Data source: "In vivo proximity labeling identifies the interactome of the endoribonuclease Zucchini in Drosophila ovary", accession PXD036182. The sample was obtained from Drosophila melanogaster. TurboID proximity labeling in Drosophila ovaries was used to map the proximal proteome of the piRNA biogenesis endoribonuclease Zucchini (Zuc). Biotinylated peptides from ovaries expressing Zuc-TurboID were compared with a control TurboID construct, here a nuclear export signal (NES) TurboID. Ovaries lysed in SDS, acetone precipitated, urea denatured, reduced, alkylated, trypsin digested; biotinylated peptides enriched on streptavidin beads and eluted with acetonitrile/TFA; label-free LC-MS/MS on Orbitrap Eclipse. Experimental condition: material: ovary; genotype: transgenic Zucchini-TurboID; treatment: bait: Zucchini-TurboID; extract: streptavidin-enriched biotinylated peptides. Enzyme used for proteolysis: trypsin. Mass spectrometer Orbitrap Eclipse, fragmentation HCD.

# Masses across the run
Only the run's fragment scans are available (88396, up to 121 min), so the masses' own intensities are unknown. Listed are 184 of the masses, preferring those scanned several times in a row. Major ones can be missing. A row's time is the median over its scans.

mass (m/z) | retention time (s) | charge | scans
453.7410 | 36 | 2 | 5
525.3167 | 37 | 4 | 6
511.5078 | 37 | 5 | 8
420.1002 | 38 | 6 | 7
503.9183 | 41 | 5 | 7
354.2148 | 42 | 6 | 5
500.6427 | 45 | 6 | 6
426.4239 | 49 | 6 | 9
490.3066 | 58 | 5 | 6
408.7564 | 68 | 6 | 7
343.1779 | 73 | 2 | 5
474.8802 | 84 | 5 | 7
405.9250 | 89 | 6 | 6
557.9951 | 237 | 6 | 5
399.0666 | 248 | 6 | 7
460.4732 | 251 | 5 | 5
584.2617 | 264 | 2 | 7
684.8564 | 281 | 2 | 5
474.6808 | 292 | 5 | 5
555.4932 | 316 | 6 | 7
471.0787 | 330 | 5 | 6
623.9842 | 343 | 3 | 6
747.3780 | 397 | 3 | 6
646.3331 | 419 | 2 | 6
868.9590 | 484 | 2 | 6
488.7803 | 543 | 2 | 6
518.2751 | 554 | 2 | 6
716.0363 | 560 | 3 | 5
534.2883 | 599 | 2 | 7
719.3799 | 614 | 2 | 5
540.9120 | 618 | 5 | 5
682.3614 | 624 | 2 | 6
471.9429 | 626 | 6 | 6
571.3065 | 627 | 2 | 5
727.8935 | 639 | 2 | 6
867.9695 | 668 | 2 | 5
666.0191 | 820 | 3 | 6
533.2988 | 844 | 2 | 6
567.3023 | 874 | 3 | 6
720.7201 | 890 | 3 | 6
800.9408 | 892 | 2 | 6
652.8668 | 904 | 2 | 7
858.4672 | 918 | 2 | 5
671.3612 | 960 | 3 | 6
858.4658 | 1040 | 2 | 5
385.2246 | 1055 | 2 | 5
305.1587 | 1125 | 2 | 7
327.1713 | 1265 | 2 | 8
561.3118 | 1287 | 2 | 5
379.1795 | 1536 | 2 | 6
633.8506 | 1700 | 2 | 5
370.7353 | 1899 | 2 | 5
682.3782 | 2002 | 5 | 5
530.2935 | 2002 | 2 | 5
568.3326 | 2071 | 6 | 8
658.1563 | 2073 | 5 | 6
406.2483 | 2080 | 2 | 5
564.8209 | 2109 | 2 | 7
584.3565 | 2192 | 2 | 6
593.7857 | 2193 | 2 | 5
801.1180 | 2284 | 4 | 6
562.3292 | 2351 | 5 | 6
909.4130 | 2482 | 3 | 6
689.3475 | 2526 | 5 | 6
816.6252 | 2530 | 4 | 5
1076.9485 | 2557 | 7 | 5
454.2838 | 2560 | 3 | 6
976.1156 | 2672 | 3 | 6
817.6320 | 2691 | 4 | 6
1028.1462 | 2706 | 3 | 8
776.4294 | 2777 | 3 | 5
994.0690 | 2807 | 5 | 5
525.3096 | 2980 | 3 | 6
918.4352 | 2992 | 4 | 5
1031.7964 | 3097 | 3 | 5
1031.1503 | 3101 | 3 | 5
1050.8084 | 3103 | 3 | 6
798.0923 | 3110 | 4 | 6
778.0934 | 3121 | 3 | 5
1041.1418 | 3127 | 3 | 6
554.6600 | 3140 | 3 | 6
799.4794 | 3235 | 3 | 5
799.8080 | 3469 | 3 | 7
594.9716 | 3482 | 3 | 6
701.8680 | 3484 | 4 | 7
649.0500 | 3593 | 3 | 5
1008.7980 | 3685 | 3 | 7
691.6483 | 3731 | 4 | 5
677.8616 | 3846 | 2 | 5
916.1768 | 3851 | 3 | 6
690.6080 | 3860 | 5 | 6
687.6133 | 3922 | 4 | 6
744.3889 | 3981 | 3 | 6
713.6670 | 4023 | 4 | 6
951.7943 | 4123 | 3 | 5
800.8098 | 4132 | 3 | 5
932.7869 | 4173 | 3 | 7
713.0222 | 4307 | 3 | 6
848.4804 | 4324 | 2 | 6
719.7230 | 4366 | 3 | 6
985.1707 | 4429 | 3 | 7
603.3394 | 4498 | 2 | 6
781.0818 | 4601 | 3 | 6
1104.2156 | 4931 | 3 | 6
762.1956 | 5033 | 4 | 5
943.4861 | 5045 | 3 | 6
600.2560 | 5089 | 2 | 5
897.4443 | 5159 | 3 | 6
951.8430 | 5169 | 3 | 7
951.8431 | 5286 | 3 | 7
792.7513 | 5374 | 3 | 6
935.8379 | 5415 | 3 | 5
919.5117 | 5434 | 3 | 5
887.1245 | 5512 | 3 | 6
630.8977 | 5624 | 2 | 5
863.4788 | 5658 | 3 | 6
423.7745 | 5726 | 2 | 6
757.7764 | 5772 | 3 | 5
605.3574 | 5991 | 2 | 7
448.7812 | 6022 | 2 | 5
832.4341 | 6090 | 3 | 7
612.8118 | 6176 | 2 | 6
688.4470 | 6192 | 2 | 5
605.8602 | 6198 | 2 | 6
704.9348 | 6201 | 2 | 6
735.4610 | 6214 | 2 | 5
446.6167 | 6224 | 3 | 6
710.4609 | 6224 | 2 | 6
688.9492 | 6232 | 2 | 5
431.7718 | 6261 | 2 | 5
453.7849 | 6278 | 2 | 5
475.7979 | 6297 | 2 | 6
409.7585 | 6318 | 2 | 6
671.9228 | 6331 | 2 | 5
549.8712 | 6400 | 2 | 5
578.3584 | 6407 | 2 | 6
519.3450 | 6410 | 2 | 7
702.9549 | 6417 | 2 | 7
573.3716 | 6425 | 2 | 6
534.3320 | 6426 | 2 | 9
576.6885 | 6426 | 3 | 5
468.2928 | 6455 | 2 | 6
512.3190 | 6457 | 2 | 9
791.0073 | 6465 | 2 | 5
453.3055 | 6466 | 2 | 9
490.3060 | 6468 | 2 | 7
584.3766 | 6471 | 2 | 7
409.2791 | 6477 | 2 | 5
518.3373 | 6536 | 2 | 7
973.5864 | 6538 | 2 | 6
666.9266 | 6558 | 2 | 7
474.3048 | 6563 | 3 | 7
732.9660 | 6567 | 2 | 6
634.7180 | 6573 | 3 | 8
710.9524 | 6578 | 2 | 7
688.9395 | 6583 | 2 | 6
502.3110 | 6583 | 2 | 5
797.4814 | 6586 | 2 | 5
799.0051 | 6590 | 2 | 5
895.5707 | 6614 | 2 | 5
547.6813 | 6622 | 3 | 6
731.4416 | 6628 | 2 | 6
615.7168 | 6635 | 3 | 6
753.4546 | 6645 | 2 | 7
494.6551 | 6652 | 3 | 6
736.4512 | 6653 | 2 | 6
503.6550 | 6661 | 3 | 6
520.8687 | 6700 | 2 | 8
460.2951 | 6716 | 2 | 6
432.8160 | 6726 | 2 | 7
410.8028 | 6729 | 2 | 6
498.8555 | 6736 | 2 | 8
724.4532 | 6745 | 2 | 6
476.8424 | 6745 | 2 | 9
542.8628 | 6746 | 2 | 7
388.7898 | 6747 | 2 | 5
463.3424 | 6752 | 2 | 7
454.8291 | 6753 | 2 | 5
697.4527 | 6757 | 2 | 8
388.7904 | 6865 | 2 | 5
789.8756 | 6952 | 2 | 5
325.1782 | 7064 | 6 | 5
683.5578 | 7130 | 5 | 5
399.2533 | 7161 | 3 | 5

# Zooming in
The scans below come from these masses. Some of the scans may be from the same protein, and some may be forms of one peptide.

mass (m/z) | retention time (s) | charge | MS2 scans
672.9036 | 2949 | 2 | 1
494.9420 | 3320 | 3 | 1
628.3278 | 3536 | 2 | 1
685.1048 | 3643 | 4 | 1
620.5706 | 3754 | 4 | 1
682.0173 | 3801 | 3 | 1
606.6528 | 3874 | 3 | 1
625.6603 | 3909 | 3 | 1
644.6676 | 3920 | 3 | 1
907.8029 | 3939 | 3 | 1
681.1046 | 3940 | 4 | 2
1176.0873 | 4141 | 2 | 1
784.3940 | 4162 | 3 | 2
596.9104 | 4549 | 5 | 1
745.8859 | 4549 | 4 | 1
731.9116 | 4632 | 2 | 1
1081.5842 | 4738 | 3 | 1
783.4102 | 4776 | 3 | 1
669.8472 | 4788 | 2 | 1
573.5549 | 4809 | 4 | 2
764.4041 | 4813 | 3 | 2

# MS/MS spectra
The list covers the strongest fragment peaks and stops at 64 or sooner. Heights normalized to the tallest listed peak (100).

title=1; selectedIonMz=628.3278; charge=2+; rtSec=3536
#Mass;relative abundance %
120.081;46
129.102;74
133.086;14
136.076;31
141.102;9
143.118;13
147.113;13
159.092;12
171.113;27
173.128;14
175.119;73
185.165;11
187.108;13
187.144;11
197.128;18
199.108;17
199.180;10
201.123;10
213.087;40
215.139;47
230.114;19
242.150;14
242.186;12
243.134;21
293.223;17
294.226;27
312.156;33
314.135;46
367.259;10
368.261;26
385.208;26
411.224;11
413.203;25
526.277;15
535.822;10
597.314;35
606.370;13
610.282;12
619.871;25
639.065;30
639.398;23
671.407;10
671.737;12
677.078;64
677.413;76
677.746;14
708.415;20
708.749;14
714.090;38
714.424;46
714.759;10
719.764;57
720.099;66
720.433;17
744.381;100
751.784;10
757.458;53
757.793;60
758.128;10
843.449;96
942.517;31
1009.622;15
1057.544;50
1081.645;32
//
Candidate sequences:
#1 TPDVVFAFGFR (0.99)
Protein: 40S ribosomal protein S24 (RpS24, Q9W229)
Fragment annotation: 175.119 y1, 526.277 y4, 597.314 y5, 744.381 y6, 843.449 y7, 942.517 y8, 1057.544 y9, 199.108 b2, 314.135 b3, 413.203 b4, 171.113 a2, 385.208 a4, 312.156 PDV internal, 411.224 PDVV internal, 120.081 imm F

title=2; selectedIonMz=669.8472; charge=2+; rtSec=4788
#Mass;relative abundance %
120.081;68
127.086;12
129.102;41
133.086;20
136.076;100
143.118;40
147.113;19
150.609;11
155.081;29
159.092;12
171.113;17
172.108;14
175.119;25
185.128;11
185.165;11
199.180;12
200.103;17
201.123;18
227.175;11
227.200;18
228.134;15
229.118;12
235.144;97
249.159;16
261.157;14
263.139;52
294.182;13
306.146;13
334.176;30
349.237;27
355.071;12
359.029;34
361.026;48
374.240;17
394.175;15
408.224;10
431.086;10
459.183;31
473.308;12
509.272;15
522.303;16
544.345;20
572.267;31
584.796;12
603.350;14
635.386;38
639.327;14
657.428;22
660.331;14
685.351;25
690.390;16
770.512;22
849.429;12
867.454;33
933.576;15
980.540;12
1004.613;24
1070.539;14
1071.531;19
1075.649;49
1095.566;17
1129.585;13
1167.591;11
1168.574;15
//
Candidate sequences: unidentified
Some peaks fit a peptide that may have been co-isolated: YVAAYLLAVLGGK (2+, m/z 669.40): 147.113 y1, 261.157 y3, 263.139 b2, 334.176 b3, 374.240 y4, 473.308 y5, 544.345 y6, 657.428 y7, 770.512 y8, 933.576 y9, 1004.613 y10, 1075.649 y11

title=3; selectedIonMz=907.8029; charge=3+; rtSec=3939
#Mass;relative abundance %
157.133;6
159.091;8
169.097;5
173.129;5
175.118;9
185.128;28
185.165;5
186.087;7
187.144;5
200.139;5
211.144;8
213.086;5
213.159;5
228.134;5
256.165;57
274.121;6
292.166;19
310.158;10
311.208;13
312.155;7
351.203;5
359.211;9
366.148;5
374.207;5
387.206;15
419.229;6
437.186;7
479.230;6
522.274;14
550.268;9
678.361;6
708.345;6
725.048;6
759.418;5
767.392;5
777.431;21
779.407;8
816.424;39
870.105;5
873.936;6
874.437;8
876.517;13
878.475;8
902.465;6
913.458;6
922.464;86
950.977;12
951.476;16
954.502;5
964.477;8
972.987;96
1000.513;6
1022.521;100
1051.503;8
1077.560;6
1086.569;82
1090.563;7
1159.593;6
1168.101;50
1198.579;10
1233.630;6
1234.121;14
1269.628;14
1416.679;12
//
Candidate sequences:
#1 LAAMYKVTPDVVFAFGFRTNFGGGR (0.90)
Protein: 40S ribosomal protein S24 (RpS24, Q9W229)
Fragment annotation: 175.118 y1, 708.345 y7, 816.424 y15++, 873.936 y16++, 922.464 y17++, 972.987 y18++, 1022.521 y19++, 1086.569 y20++, 1168.101 y21++, 1233.630 y22++, 870.105 y24+++, 185.128 b2, 256.165 b3, 387.206 b4, 550.268 b5, 678.361 b6, 777.431 b7, 878.475 b8, 1090.563 b10, 1051.503 y10-NH3, 1198.579 y11-NH3, 1416.679 y13-NH3, 913.458 y17-H2O++, 964.477 y18-NH3++, 1077.560 y20-H2O++, 1159.593 y21-NH3++, 759.418 b7-H2O, 157.133 a2, 359.211 a4, 522.274 a5, 213.086 PD internal, 274.121 AAM internal, 292.166 YK internal, 312.155 PDV internal, 366.148 AMY internal, 437.186 AAMY internal, 874.437 y16++ isotope, 1234.121 y22++ isotope

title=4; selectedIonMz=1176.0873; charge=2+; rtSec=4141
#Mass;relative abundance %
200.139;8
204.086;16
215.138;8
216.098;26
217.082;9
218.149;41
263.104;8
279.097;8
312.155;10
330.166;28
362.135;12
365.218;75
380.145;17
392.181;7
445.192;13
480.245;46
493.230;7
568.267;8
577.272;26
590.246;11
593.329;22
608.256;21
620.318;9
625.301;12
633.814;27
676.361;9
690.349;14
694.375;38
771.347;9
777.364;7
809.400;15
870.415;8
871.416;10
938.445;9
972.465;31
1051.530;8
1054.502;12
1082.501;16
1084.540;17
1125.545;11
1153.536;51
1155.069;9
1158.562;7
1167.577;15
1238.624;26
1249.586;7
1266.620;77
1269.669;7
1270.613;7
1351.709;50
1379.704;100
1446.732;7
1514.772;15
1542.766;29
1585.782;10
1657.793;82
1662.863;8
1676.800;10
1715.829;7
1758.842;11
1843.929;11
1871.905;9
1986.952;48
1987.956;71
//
Candidate sequences:
#1 TNFGGGRSTGFALIYDTLDFAK (0.99)
Protein: 40S ribosomal protein S24 (RpS24, Q9W229)
Fragment annotation: 218.149 y2, 365.218 y3, 480.245 y4, 593.329 y5, 694.375 y6, 809.400 y7, 972.465 y8, 1269.669 y11, 216.098 b2, 777.364 b8, 1082.501 b11, 1153.536 b12, 577.272 b12++, 1266.620 b13, 633.814 b13++, 1379.704 b14, 690.349 b14++, 1542.766 b15, 1657.793 b16, 1758.842 b17, 1986.952 b19, 200.139 y2-H2O, 676.361 y6-H2O, 568.267 b12-H2O++, 1249.586 b13-NH3, 625.301 b13-NH3++, 871.416 b17-NH3++, 1054.502 a11, 1125.545 a12, 1238.624 a13, 1351.709 a14, 1514.772 a15, 1167.577 precursor-NH3++, 215.138 TL internal, 217.082 DT internal, 263.104 DF internal, 279.097 YD internal, 312.155 DTL-H2O internal, 330.166 DTL internal, 362.135 YDT-H2O internal, 380.145 YDT internal, 392.181 IYD internal, 445.192 DTLD internal, 493.230 IYDT internal, 1987.956 b19 isotope

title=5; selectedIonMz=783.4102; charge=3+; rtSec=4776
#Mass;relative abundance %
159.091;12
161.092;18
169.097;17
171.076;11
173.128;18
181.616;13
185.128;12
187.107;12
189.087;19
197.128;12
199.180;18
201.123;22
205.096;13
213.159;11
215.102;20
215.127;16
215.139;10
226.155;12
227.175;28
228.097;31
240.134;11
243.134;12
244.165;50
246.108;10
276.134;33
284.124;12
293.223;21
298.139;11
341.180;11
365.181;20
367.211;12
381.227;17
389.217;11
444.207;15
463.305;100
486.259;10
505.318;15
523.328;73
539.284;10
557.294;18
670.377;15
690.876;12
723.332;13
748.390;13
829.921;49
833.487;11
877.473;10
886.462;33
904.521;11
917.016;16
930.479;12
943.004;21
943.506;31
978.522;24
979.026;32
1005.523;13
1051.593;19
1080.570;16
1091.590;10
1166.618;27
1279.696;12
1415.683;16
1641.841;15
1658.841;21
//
Candidate sequences:
#1 STGFALIYDTLDFAKK[+57.0215]FEPK (0.35)
#2 STGFALIYDTLDFAK[+57.0215]KFEPK (0.35)
The doubt is over which residue is modified.
Protein: 40S ribosomal protein S24 (RpS24, Q9W229), if the peptide is right
Fragment annotation under the best match: 244.165 y2, 187.107 y3++, 833.487 y6, 904.521 y7, 1051.593 y8, 1166.618 y9, 1279.696 y10, 690.876 y11++, 748.390 y12++, 1658.841 y13, 829.921 y13++, 886.462 y14++, 943.004 y15++, 978.522 y16++, 1080.570 y18++, 189.087 b2, 246.108 b3, 226.155 y2-H2O, 171.076 b2-H2O, 228.097 b3-H2O, 161.092 a2, 276.134 GFA internal, 389.217 GFAL internal, 943.506 y15++ isotope, 979.026 y16++ isotope

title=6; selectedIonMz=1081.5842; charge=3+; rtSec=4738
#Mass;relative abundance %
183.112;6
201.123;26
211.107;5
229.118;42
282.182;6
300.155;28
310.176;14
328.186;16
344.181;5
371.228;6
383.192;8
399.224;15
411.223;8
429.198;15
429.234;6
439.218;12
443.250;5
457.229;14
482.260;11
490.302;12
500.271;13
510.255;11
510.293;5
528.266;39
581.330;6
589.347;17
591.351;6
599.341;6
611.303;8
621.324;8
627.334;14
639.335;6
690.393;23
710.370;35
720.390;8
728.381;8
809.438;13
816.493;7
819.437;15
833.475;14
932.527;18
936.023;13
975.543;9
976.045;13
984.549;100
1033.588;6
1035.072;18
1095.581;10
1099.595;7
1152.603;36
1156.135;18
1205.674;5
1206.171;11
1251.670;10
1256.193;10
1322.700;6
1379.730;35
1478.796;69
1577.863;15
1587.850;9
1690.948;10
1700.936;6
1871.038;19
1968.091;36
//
Candidate sequences: no peptide assigned

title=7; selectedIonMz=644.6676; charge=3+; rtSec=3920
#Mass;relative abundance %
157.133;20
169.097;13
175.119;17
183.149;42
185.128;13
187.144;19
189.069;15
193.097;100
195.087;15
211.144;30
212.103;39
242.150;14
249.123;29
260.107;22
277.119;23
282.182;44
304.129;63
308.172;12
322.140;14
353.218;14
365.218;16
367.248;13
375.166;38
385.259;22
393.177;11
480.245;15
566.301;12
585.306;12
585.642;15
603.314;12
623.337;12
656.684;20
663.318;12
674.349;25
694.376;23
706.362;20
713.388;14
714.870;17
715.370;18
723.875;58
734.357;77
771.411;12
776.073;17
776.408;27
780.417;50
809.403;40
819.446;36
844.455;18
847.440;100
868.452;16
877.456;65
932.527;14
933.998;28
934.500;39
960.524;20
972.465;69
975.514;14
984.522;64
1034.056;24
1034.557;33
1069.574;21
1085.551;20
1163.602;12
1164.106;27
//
Against scan 4, the neutral mass is about 419.18 Da lighter. The peaks in common include that scan's y3, y4, y6, y7 and y8. Shifted by that mass: scan 4's b11 to 663.318 (b7 here), b12 to 734.357 (b8 here), b13 to 847.440 (b9 here), b14 to 960.524 (b10 here).
Candidate sequences:
#1 GGRSTGFALIYDTLDFAK (0.90)
Protein: 40S ribosomal protein S24 (RpS24, Q9W229)
Fragment annotation: 365.218 y3, 480.245 y4, 694.376 y6, 809.403 y7, 972.465 y8, 1085.551 y9, 663.318 b7, 734.357 b8, 847.440 b9, 960.524 b10, 706.362 a8, 819.446 a9, 932.527 a10, 393.177 STGF internal

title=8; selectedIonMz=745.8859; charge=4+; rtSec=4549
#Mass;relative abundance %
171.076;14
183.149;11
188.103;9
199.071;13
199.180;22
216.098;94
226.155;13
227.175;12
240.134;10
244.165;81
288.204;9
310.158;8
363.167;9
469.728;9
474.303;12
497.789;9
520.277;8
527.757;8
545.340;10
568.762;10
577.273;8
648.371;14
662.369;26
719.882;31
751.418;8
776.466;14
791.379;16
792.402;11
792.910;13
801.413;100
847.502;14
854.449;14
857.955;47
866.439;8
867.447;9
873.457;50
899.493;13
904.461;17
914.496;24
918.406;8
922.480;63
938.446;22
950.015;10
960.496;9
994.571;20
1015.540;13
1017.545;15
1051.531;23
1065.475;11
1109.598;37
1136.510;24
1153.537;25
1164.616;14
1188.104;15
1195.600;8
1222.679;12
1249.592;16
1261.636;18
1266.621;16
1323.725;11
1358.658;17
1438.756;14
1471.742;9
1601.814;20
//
Against scan 4, this peptide measures about 629.35 Da heavier. Recurring here: that scan's b2, b12, b12++ and b13. Shifted by that mass: that scan's y2 to 847.502 (y7 here), y3 to 994.571 (y8 here), y4 to 1109.598 (y9 here), y5 to 1222.679 (y10 here), y6 to 1323.725 (y11 here).
Candidate sequences:
#1 TNFGGGRSTGFALIYDTLDFAKKFEPK (0.99)
Protein: 40S ribosomal protein S24 (RpS24, Q9W229)
Fragment annotation: 244.165 y2, 520.277 y4, 648.371 y5, 776.466 y6, 847.502 y7, 994.571 y8, 497.789 y8++, 1109.598 y9, 1222.679 y10, 1323.725 y11, 662.369 y11++, 1438.756 y12, 719.882 y12++, 1601.814 y13, 801.413 y13++, 857.955 y14++, 914.496 y15++, 950.015 y16++, 854.449 y23+++, 873.457 y24+++, 922.480 y25+++, 960.496 y26+++, 216.098 b2, 363.167 b3, 1153.537 b12, 577.273 b12++, 1266.621 b13, 226.155 y2-H2O, 792.402 y13-H2O++, 199.071 b2-NH3, 918.406 b10-NH3, 1065.475 b11-NH3, 1136.510 b12-NH3, 568.762 b12-NH3++, 1249.592 b13-NH3, 188.103 a2, 199.180 LI-CO internal, 227.175 LI internal, 792.910 y13-H2O++ isotope

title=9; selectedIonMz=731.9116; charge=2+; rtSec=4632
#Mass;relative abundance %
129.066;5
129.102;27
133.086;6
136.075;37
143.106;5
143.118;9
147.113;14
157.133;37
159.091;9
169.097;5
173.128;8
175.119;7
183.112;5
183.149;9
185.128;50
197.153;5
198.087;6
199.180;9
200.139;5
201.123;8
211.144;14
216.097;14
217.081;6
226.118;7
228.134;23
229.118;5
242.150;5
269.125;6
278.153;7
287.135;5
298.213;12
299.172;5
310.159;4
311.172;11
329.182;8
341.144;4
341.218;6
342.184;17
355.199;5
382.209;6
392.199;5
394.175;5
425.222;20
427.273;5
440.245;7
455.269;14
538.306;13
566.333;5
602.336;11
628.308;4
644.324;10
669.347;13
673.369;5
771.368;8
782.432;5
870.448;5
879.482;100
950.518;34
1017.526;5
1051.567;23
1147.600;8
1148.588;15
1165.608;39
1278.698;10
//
Candidate sequences:
#1 ALINTAPLMIFMK (0.99)
Protein: LD40224p (Grx3, Q9VJZ6)
Fragment annotation: 147.113 y1, 278.153 y2, 425.222 y3, 538.306 y4, 669.347 y5, 782.432 y6, 879.482 y7, 440.245 y7++, 950.518 y8, 1051.567 y9, 1165.608 y10, 1278.698 y11, 185.128 b2, 298.213 b3, 129.102 y1-H2O, 1147.600 y10-H2O, 1148.588 y10-NH3, 566.333 b6-H2O, 157.133 a2, 169.097 AP internal, 183.149 PL-CO internal, 198.087 NT-H2O internal, 200.139 IN-CO internal, 211.144 PL internal, 216.097 NT internal, 228.134 IN internal, 269.125 NTA-H2O internal, 287.135 NTA internal, 311.172 INT-H2O internal, 329.182 INT internal, 341.218 LIN internal, 342.184 PLM internal, 392.199 MIF internal, 455.269 PLMI internal, 602.336 PLMIF internal

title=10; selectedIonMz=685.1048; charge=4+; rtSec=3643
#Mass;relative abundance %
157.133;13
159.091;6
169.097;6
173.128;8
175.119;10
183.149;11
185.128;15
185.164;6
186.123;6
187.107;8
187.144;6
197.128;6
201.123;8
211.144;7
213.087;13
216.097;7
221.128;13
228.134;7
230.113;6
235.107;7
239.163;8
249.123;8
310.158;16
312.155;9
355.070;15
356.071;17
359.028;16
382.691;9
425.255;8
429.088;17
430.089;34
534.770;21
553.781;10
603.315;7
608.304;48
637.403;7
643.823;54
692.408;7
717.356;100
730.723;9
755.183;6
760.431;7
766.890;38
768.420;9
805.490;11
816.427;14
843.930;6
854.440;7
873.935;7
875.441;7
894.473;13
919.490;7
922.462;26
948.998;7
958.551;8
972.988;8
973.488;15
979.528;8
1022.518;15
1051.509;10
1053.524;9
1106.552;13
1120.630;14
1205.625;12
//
Compared with scan 3, this peptide measures about 16.00 Da heavier. The peaks in common include scan 3's b2, y1, y15++, y16++, y17++, y18++ and y19++. Moved by the same mass, divided by the ion's charge: that scan's b8 to 894.473, b10 to 1106.552, y24+++ to 875.441.
Candidate sequences:
#1 LAAM[+15.9949]YKVTPDVVFAFGFRTNFGGGR (0.99)
Protein: 40S ribosomal protein S24 (RpS24, Q9W229)
Fragment annotation: 175.119 y1, 534.770 y10++, 608.304 y11++, 643.823 y12++, 717.356 y13++, 766.890 y14++, 816.427 y15++, 873.935 y16++, 922.462 y17++, 972.988 y18++, 1022.518 y19++, 875.441 y24+++, 185.128 b2, 894.473 b8, 1106.552 b10, 553.781 b10++, 1205.625 b11, 603.315 b11++, 1051.509 y10-NH3, 157.133 a2, 173.128 VT-CO internal, 201.123 VT internal, 213.087 PD internal, 216.097 TN internal, 312.155 PDV internal, 973.488 y18++ isotope

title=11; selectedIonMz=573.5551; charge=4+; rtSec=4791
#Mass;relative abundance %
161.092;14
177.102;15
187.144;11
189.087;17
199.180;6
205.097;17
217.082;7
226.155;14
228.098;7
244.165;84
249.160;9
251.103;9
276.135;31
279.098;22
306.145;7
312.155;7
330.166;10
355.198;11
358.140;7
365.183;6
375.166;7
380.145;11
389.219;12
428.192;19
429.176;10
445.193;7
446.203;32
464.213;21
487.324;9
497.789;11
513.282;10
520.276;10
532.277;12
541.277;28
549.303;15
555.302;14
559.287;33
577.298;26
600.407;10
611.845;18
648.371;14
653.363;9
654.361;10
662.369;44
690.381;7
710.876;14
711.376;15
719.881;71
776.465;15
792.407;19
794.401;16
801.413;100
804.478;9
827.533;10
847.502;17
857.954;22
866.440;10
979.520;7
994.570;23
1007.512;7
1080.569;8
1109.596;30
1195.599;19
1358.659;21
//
Compared with scan 8, this peptide measures about 689.32 Da lighter. Shared peaks include that scan's y7, y8, y8++, y9, y11++, y12++, y13++ and y14++. Shifted by that mass: scan 8's b12 to 464.213 (b5 here), b13 to 577.298 (b6 here).
Candidate sequences:
#1 STGFALIYDTLDFAKKFEPK (0.99)
Protein: 40S ribosomal protein S24 (RpS24, Q9W229)
Fragment annotation: 244.165 y2, 520.276 y4, 648.371 y5, 776.465 y6, 847.502 y7, 994.570 y8, 497.789 y8++, 1109.596 y9, 555.302 y9++, 611.845 y10++, 662.369 y11++, 719.881 y12++, 801.413 y13++, 857.954 y14++, 189.087 b2, 464.213 b5, 577.298 b6, 690.381 b7, 226.155 y2-H2O, 355.198 y3-H2O, 653.363 y11-H2O++, 710.876 y12-H2O++, 792.407 y13-H2O++, 228.098 b3-H2O, 375.166 b4-H2O, 446.203 b5-H2O, 559.287 b6-H2O, 161.092 a2, 549.303 a6, 177.102 GF-CO internal, 205.097 GF internal, 217.082 DT internal, 251.103 YD-CO internal, 276.135 GFA internal, 279.098 YD internal, 306.145 TGF internal, 312.155 DTL-H2O internal, 330.166 DTL internal, 380.145 YDT internal, 389.219 GFAL internal, 445.193 DTLD internal, 711.376 y12-H2O++ isotope
Probably co-isolated: RPFVYMVNLLVGALK (3+, m/z 574.00): 487.324 y5, 600.407 y6, 794.401 b6, 827.533 y8, 1007.512 b8

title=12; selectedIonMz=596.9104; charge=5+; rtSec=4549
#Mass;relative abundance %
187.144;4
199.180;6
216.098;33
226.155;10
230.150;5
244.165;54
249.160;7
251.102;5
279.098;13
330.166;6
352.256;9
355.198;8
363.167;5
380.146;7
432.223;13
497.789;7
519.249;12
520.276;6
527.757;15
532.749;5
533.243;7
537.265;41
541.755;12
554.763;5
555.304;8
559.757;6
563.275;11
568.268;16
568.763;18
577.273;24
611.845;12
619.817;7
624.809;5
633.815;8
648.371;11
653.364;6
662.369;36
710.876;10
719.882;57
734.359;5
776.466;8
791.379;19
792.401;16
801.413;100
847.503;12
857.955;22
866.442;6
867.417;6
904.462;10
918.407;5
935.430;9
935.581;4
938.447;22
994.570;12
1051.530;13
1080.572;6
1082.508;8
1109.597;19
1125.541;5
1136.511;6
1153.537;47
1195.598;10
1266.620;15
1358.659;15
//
The same neutral mass as scan 8, in a different charge state and at about the same time. Recurring here: that scan's y7, y8, y8++, y9, y11++, y12++, y13++ and y14++.
Candidate sequences:
#1 TNFGGGRSTGFALIYDTLDFAKKFEPK (0.99)
Protein: 40S ribosomal protein S24 (RpS24, Q9W229)
Fragment annotation: 244.165 y2, 520.276 y4, 648.371 y5, 776.466 y6, 847.503 y7, 994.570 y8, 497.789 y8++, 1109.597 y9, 555.304 y9++, 611.845 y10++, 662.369 y11++, 719.882 y12++, 801.413 y13++, 857.955 y14++, 216.098 b2, 363.167 b3, 935.430 b10, 1082.508 b11, 541.755 b11++, 1153.537 b12, 577.273 b12++, 1266.620 b13, 633.815 b13++, 226.155 y2-H2O, 355.198 y3-H2O, 653.364 y11-H2O++, 710.876 y12-H2O++, 792.401 y13-H2O++, 918.407 b10-NH3, 532.749 b11-H2O++, 533.243 b11-NH3++, 1136.511 b12-NH3, 568.268 b12-H2O++, 568.763 b12-NH3++, 624.809 b13-H2O++, 1125.541 a12, 251.102 YD-CO internal, 279.098 YD internal, 330.166 DTL internal, 380.146 YDT internal

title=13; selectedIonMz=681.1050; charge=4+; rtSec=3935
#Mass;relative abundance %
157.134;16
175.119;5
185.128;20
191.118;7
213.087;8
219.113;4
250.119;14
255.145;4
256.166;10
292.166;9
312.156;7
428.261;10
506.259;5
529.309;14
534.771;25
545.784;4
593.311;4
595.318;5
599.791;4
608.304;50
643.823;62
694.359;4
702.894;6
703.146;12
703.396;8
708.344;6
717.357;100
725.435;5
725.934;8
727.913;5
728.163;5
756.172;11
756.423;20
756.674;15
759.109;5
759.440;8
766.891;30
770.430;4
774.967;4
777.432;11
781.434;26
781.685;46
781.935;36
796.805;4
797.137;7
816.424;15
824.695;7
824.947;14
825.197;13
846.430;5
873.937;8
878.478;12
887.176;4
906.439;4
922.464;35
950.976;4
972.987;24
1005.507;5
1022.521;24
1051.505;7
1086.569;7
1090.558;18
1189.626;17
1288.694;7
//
Same neutral mass as scan 3, in a different charge state and at about the same time. Shared peaks include that scan's y1, y7, y15++, y16++, y17++, y18++, y19++ and y20++.
Candidate sequences:
#1 LAAMYKVTPDVVFAFGFRTNFGGGR (0.99)
Protein: 40S ribosomal protein S24 (RpS24, Q9W229)
Fragment annotation: 175.119 y1, 708.344 y7, 506.259 y9++, 534.771 y10++, 608.304 y11++, 643.823 y12++, 717.357 y13++, 766.891 y14++, 816.424 y15++, 873.937 y16++, 922.464 y17++, 972.987 y18++, 1022.521 y19++, 1086.569 y20++, 846.430 y23+++, 185.128 b2, 256.166 b3, 777.432 b7, 878.478 b8, 1090.558 b10, 545.784 b10++, 1189.626 b11, 595.318 b11++, 1288.694 b12, 1051.505 y10-NH3, 599.791 y11-NH3++, 157.134 a2, 191.118 FA-CO internal, 213.087 PD internal, 219.113 FA internal, 292.166 YK internal, 312.156 PDV internal

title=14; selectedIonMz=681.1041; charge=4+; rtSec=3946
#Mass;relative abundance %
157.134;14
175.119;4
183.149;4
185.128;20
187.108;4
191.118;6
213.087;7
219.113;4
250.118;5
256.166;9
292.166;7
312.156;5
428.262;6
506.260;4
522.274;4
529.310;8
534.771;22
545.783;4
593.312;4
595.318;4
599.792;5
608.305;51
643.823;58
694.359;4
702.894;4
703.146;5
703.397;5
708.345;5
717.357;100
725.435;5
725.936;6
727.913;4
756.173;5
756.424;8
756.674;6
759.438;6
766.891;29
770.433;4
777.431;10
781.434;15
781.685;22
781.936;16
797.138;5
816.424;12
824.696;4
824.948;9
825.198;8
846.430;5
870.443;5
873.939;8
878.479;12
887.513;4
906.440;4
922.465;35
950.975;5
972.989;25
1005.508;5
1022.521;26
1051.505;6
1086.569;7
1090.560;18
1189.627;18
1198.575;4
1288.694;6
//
Same neutral mass as scan 3, in a different charge state and at about the same time. Shared peaks include that scan's y1, y7, y15++, y16++, y17++, y18++, y19++ and y20++.
Candidate sequences:
#1 LAAMYKVTPDVVFAFGFRTNFGGGR (0.99)
Protein: 40S ribosomal protein S24 (RpS24, Q9W229)
Fragment annotation: 175.119 y1, 708.345 y7, 506.260 y9++, 534.771 y10++, 608.305 y11++, 643.823 y12++, 717.357 y13++, 766.891 y14++, 816.424 y15++, 873.939 y16++, 922.465 y17++, 972.989 y18++, 1022.521 y19++, 1086.569 y20++, 846.430 y23+++, 185.128 b2, 256.166 b3, 777.431 b7, 878.479 b8, 1090.560 b10, 545.783 b10++, 1189.627 b11, 595.318 b11++, 1288.694 b12, 1051.505 y10-NH3, 1198.575 y11-NH3, 599.792 y11-NH3++, 157.134 a2, 191.118 FA-CO internal, 213.087 PD internal, 219.113 FA internal, 292.166 YK internal, 312.156 PDV internal, 522.274 MYKV internal

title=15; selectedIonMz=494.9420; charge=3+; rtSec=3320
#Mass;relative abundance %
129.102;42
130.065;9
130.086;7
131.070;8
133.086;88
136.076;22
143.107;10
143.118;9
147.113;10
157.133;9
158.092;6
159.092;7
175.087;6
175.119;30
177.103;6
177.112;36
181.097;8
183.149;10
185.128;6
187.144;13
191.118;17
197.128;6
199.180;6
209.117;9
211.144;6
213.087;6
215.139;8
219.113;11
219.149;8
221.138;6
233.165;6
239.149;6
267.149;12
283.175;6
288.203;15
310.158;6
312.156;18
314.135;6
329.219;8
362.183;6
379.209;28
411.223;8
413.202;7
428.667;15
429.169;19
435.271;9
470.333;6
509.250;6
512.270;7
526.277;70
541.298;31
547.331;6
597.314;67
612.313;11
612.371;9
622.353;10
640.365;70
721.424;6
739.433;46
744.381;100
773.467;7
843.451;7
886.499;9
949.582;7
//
Relative to scan 1, the neutral mass is about 227.16 Da heavier. The peaks in common include scan 1's y1, y4, y5, y6 and y7. Moved by the same mass: that scan's b3 to 541.298 (b5 here), b4 to 640.365 (b6 here).
Candidate sequences:
#1 KVTPDVVFAFGFR (0.99)
Protein: 40S ribosomal protein S24 (RpS24, Q9W229)
Fragment annotation: 175.119 y1, 379.209 y3, 526.277 y4, 597.314 y5, 744.381 y6, 843.451 y7, 329.219 b3, 541.298 b5, 640.365 b6, 739.433 b7, 886.499 b8, 158.092 y1-NH3, 362.183 y3-NH3, 509.250 y4-NH3, 211.144 b2-NH3, 622.353 b6-H2O, 721.424 b7-H2O, 612.371 a6, 191.118 FA-CO internal, 213.087 PD internal, 219.113 FA internal, 312.156 PDV internal, 314.135 TPD internal, 411.223 PDVV internal, 413.202 VTPD internal

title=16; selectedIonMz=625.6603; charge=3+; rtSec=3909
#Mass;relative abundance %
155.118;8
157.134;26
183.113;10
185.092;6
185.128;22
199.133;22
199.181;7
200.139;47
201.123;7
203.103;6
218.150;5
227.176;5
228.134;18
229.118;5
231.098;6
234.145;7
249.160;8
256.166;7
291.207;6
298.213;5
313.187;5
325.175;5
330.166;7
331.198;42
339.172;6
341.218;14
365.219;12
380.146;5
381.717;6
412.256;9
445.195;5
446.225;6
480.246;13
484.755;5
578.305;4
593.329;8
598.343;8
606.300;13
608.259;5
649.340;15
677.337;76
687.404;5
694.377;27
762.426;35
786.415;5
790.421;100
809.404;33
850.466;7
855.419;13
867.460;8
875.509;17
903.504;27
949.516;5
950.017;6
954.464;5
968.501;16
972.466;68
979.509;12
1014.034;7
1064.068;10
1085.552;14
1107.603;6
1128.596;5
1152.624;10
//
Relative to scan 7, the neutral mass is about 57.02 Da lighter. Shared peaks include that scan's y3, y4, y6, y7, y8 and y9. Moved by the same mass: that scan's b7 to 606.300 (b6 here), b8 to 677.337 (b7 here), b9 to 790.421 (b8 here), b10 to 903.504 (b9 here).
Candidate sequences:
#1 GRSTGFALIYDTLDFAK (0.99)
Protein: 40S ribosomal protein S24 (RpS24, Q9W229)
Fragment annotation: 218.150 y2, 365.219 y3, 183.113 y3++, 480.246 y4, 593.329 y5, 694.377 y6, 809.404 y7, 972.466 y8, 1085.552 y9, 606.300 b6, 677.337 b7, 339.172 b7++, 790.421 b8, 903.504 b9, 200.139 y2-H2O, 201.123 y2-NH3, 954.464 y8-H2O, 330.166 b7-H2O++, 578.305 a6, 649.340 a7, 762.426 a8, 875.509 a9, 157.134 AL-CO internal, 185.128 AL internal, 199.181 LI-CO internal, 227.176 LI internal, 229.118 LD internal, 298.213 ALI internal, 380.146 YDT internal, 445.195 DTLD internal

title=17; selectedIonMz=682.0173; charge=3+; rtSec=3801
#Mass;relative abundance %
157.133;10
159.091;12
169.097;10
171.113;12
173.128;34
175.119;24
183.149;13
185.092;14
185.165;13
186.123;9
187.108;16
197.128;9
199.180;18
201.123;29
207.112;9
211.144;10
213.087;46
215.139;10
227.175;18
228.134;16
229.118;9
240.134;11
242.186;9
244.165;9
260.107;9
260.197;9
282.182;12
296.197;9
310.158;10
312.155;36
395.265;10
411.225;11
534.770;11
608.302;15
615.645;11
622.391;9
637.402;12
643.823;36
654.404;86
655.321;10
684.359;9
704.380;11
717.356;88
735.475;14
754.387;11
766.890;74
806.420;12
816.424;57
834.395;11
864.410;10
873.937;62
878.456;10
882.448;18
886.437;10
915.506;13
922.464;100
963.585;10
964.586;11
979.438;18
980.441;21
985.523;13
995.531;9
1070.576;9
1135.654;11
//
Compared with scan 3, this peptide measures about 677.36 Da lighter. The peaks in common include scan 3's y1, y15++, y16++ and y17++. Shifted by that mass: scan 3's b8 to 201.123 (b2 here).
Candidate sequences:
#1 VTPDVVFAFGFRTNFGGGR (0.99)
Protein: 40S ribosomal protein S24 (RpS24, Q9W229)
Fragment annotation: 175.119 y1, 534.770 y10++, 608.302 y11++, 643.823 y12++, 717.356 y13++, 766.890 y14++, 816.424 y15++, 873.937 y16++, 922.464 y17++, 201.123 b2, 173.128 a2, 185.092 PD-CO internal, 213.087 PD internal, 312.155 PDV internal, 411.225 PDVV internal

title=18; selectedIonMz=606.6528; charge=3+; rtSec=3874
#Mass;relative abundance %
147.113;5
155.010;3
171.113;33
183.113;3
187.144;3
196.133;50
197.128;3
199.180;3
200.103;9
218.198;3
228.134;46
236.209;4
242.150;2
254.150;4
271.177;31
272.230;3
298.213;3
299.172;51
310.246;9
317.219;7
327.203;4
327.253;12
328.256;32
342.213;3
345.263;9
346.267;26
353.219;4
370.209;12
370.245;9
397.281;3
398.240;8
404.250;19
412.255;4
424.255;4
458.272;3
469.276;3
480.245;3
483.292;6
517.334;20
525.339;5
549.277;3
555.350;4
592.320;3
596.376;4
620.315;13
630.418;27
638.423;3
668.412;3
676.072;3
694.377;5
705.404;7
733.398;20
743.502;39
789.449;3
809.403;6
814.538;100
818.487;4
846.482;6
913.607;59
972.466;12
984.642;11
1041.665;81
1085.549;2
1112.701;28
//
Against scan 16, this peptide measures about 57.02 Da lighter. The peaks in common include scan 16's y3++, y4, y6, y7, y8 and y9. Moved by the same mass: that scan's b6 to 549.277 (b5 here), b7 to 620.315 (b6 here), b8 to 733.398 (b7 here), b9 to 846.482 (b8 here).
Candidate sequences:
#1 RSTGFALIYDTLDFAK (0.90)
Protein: 40S ribosomal protein S24 (RpS24, Q9W229)
Fragment annotation: 147.113 y1, 183.113 y3++, 480.245 y4, 694.377 y6, 809.403 y7, 972.466 y8, 1085.549 y9, 549.277 b5, 620.315 b6, 733.398 b7, 846.482 b8, 592.320 a6, 705.404 a7, 818.487 a8

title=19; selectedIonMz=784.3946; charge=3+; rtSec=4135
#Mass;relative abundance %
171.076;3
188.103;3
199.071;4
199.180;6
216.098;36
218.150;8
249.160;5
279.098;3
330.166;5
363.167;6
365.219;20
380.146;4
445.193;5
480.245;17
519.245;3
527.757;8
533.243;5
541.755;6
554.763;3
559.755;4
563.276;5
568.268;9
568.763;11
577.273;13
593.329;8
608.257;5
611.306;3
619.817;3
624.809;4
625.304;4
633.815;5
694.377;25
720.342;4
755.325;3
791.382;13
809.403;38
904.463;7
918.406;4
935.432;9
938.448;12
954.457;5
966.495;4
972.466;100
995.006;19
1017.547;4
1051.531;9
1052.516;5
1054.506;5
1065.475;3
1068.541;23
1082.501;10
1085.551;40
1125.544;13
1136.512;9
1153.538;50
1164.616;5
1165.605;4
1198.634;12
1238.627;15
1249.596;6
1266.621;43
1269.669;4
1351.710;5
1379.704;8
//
Same neutral mass as scan 4, at another charge and at about the same time. The peaks in common include that scan's y2, y3, y4, y5, y6, y7, y8 and y11.
Candidate sequences:
#1 TNFGGGRSTGFALIYDTLDFAK (0.99)
Protein: 40S ribosomal protein S24 (RpS24, Q9W229)
Fragment annotation: 218.150 y2, 365.219 y3, 480.245 y4, 593.329 y5, 694.377 y6, 809.403 y7, 972.466 y8, 1085.551 y9, 1198.634 y10, 1269.669 y11, 966.495 y18++, 995.006 y19++, 1068.541 y20++, 216.098 b2, 363.167 b3, 935.432 b10, 1082.501 b11, 541.755 b11++, 1153.538 b12, 577.273 b12++, 1266.621 b13, 633.815 b13++, 1379.704 b14, 954.457 y8-H2O, 199.071 b2-NH3, 918.406 b10-NH3, 1065.475 b11-NH3, 533.243 b11-NH3++, 1136.512 b12-NH3, 568.268 b12-H2O++, 568.763 b12-NH3++, 1249.596 b13-NH3, 624.809 b13-H2O++, 625.304 b13-NH3++, 188.103 a2, 1054.506 a11, 1125.544 a12, 1238.627 a13, 1351.710 a14, 279.098 YD internal, 330.166 DTL internal, 380.146 YDT internal, 445.193 DTLD internal

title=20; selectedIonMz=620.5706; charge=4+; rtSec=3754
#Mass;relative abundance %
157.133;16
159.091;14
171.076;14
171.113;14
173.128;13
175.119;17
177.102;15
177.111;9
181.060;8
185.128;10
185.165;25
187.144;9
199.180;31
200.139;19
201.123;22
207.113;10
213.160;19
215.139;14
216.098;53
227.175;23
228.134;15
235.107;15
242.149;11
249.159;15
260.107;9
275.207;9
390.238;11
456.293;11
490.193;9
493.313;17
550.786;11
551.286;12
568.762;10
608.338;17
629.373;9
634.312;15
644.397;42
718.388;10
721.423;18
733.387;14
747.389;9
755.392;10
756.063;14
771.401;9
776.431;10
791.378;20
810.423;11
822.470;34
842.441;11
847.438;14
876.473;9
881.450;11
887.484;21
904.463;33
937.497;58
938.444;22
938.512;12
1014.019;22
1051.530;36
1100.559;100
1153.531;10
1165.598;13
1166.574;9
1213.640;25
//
Against scan 19, this peptide measures about 128.09 Da heavier. The peaks in common include that scan's b2 and b12. Shifted by that mass: scan 19's y3 to 493.313 (y4 here), y4 to 608.338 (y5 here), y5 to 721.423 (y6 here), y6 to 822.470 (y7 here), y7 to 937.497 (y8 here).
Candidate sequences:
#1 TNFGGGRSTGFALIYDTLDFAKK (0.90)
Protein: 40S ribosomal protein S24 (RpS24, Q9W229)
Fragment annotation: 275.207 y2, 493.313 y4, 608.338 y5, 721.423 y6, 822.470 y7, 937.497 y8, 1100.559 y9, 550.786 y9++, 1213.640 y10, 755.392 y21+++, 216.098 b2, 1153.531 b12, 568.762 b12-NH3++, 390.238 LIY internal, 551.286 y9++ isotope

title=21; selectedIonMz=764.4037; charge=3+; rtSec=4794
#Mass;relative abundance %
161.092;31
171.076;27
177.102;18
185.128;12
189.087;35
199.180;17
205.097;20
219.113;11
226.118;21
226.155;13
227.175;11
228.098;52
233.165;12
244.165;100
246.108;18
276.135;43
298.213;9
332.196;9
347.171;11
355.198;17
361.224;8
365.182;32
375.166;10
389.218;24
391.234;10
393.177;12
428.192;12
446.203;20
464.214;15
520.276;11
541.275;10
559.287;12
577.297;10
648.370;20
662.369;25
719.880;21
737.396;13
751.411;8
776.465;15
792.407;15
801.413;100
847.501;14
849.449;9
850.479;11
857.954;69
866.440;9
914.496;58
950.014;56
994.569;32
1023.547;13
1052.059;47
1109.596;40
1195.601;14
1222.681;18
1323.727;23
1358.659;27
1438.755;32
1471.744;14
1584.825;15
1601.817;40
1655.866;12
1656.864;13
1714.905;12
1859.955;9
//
The same neutral mass as scan 11, at another charge and at about the same time. Shared peaks include scan 11's y6, y7, y8, y9, y11++, y12++, y13++ and y14++.
Candidate sequences:
#1 STGFALIYDTLDFAKKFEPK (0.99)
Protein: 40S ribosomal protein S24 (RpS24, Q9W229)
Fragment annotation: 244.165 y2, 520.276 y4, 648.370 y5, 776.465 y6, 847.501 y7, 994.569 y8, 1109.596 y9, 1222.681 y10, 1323.727 y11, 662.369 y11++, 1438.755 y12, 719.880 y12++, 1601.817 y13, 801.413 y13++, 1714.905 y14, 857.954 y14++, 914.496 y15++, 950.014 y16++, 1023.547 y17++, 1052.059 y18++, 189.087 b2, 246.108 b3, 393.177 b4, 464.214 b5, 577.297 b6, 226.155 y2-H2O, 355.198 y3-H2O, 792.407 y13-H2O++, 849.449 y14-NH3++, 171.076 b2-H2O, 228.098 b3-H2O, 375.166 b4-H2O, 446.203 b5-H2O, 559.287 b6-H2O, 161.092 a2, 365.182 a4, 177.102 GF-CO internal, 185.128 AL internal, 199.180 LI-CO internal, 205.097 GF internal, 219.113 FA internal, 227.175 LI internal, 276.135 GFA internal, 298.213 ALI internal, 332.196 FAL internal, 389.218 GFAL internal

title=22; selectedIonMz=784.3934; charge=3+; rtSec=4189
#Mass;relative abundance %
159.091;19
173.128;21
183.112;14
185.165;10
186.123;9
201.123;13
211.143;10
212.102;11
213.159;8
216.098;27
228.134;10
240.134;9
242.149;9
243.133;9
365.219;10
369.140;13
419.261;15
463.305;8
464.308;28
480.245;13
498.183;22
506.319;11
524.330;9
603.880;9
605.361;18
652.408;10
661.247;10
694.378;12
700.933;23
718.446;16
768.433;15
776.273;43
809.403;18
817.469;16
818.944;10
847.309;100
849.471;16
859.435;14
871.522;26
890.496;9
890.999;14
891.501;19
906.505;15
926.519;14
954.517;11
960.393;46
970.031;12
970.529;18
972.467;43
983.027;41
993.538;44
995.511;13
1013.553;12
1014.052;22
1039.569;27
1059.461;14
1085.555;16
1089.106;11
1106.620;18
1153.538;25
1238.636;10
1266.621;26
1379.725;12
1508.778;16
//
Same neutral mass as scan 4, at another charge. The peaks in common include that scan's b2, b12, b13, y3, y4, y6, y7 and y8.
Candidate sequences:
#1 TNFGGGRSTGFALIYDTLDFAK (0.90)
Protein: 40S ribosomal protein S24 (RpS24, Q9W229)
Fragment annotation: 365.219 y3, 183.112 y3++, 480.245 y4, 694.378 y6, 809.403 y7, 972.467 y8, 1085.555 y9, 216.098 b2, 1153.538 b12, 1266.621 b13, 201.123 y2-NH3

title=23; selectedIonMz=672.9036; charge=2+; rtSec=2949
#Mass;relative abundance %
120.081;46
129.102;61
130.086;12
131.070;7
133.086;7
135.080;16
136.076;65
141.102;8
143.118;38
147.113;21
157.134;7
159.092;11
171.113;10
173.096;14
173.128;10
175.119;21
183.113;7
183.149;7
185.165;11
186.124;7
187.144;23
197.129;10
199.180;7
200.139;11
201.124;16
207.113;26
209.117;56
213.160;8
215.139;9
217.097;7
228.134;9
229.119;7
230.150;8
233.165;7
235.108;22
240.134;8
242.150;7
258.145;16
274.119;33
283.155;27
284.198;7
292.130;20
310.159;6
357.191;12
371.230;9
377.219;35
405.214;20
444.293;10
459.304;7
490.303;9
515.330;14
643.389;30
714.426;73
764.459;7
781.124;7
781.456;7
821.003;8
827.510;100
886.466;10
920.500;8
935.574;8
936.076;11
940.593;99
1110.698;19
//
Candidate sequences:
#1 FSGIILAQAGLVR (0.99)
Protein: hydroxymethylbilane synthase (Hmbs, Q9W0G4)
Fragment annotation: 175.119 y1, 444.293 y4, 515.330 y5, 643.389 y6, 714.426 y7, 827.510 y8, 940.593 y9, 1110.698 y11, 235.108 b2, 292.130 b3, 405.214 b4, 217.097 b2-H2O, 274.119 b3-H2O, 207.113 a2, 377.219 a4, 143.118 GI-CO internal, 171.113 GI internal, 185.165 LV-CO internal, 213.160 LV internal, 240.134 SGI-H2O internal, 242.150 AGL internal, 258.145 SGI internal, 284.198 GII internal, 371.230 SGII internal, 120.081 imm F

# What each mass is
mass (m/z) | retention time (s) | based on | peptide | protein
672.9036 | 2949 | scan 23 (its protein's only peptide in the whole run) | FSGIILAQAGLVR | Hmbs (rests on one peptide)
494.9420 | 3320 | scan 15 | KVTPDVVFAFGFR | RpS24
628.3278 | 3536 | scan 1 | TPDVVFAFGFR | RpS24
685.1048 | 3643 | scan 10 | LAAM[+15.9949]YKVTPDVVFAFGFRTNFGGGR | RpS24
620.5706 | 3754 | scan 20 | TNFGGGRSTGFALIYDTLDFAKK | RpS24
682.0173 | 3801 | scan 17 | VTPDVVFAFGFRTNFGGGR | RpS24
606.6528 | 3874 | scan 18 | RSTGFALIYDTLDFAK | RpS24
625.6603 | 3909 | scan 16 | GRSTGFALIYDTLDFAK | RpS24
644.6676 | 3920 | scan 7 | GGRSTGFALIYDTLDFAK | RpS24
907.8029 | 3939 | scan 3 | LAAMYKVTPDVVFAFGFRTNFGGGR | RpS24
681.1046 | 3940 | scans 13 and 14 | LAAMYKVTPDVVFAFGFRTNFGGGR | RpS24
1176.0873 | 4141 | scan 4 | TNFGGGRSTGFALIYDTLDFAK | RpS24
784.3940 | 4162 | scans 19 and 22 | TNFGGGRSTGFALIYDTLDFAK | RpS24
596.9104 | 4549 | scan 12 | TNFGGGRSTGFALIYDTLDFAKKFEPK | RpS24
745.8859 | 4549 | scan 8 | TNFGGGRSTGFALIYDTLDFAKKFEPK | RpS24
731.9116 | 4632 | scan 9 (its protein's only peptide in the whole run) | ALINTAPLMIFMK | Grx3 (rests on one peptide)
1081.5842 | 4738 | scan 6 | no label | -
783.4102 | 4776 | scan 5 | STGFALIYDTLDFAKK[+57.0215]FEPK (only a guess) | RpS24, if the peptide is right
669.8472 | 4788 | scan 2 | no label | -
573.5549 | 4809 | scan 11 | STGFALIYDTLDFAKKFEPK | RpS24
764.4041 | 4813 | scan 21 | STGFALIYDTLDFAKKFEPK | RpS24

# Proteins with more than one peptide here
- Scans 1, 3, 4, 7, 8, 10, 11, 12, 13, 14, 15, 16, 17, 18, 19, 20, 21 and 22: 11 peptides of 40S ribosomal protein S24 (RpS24, Q9W229). These scans cover residues 45-89 of its 131 residues. Scan 5 may belong here too.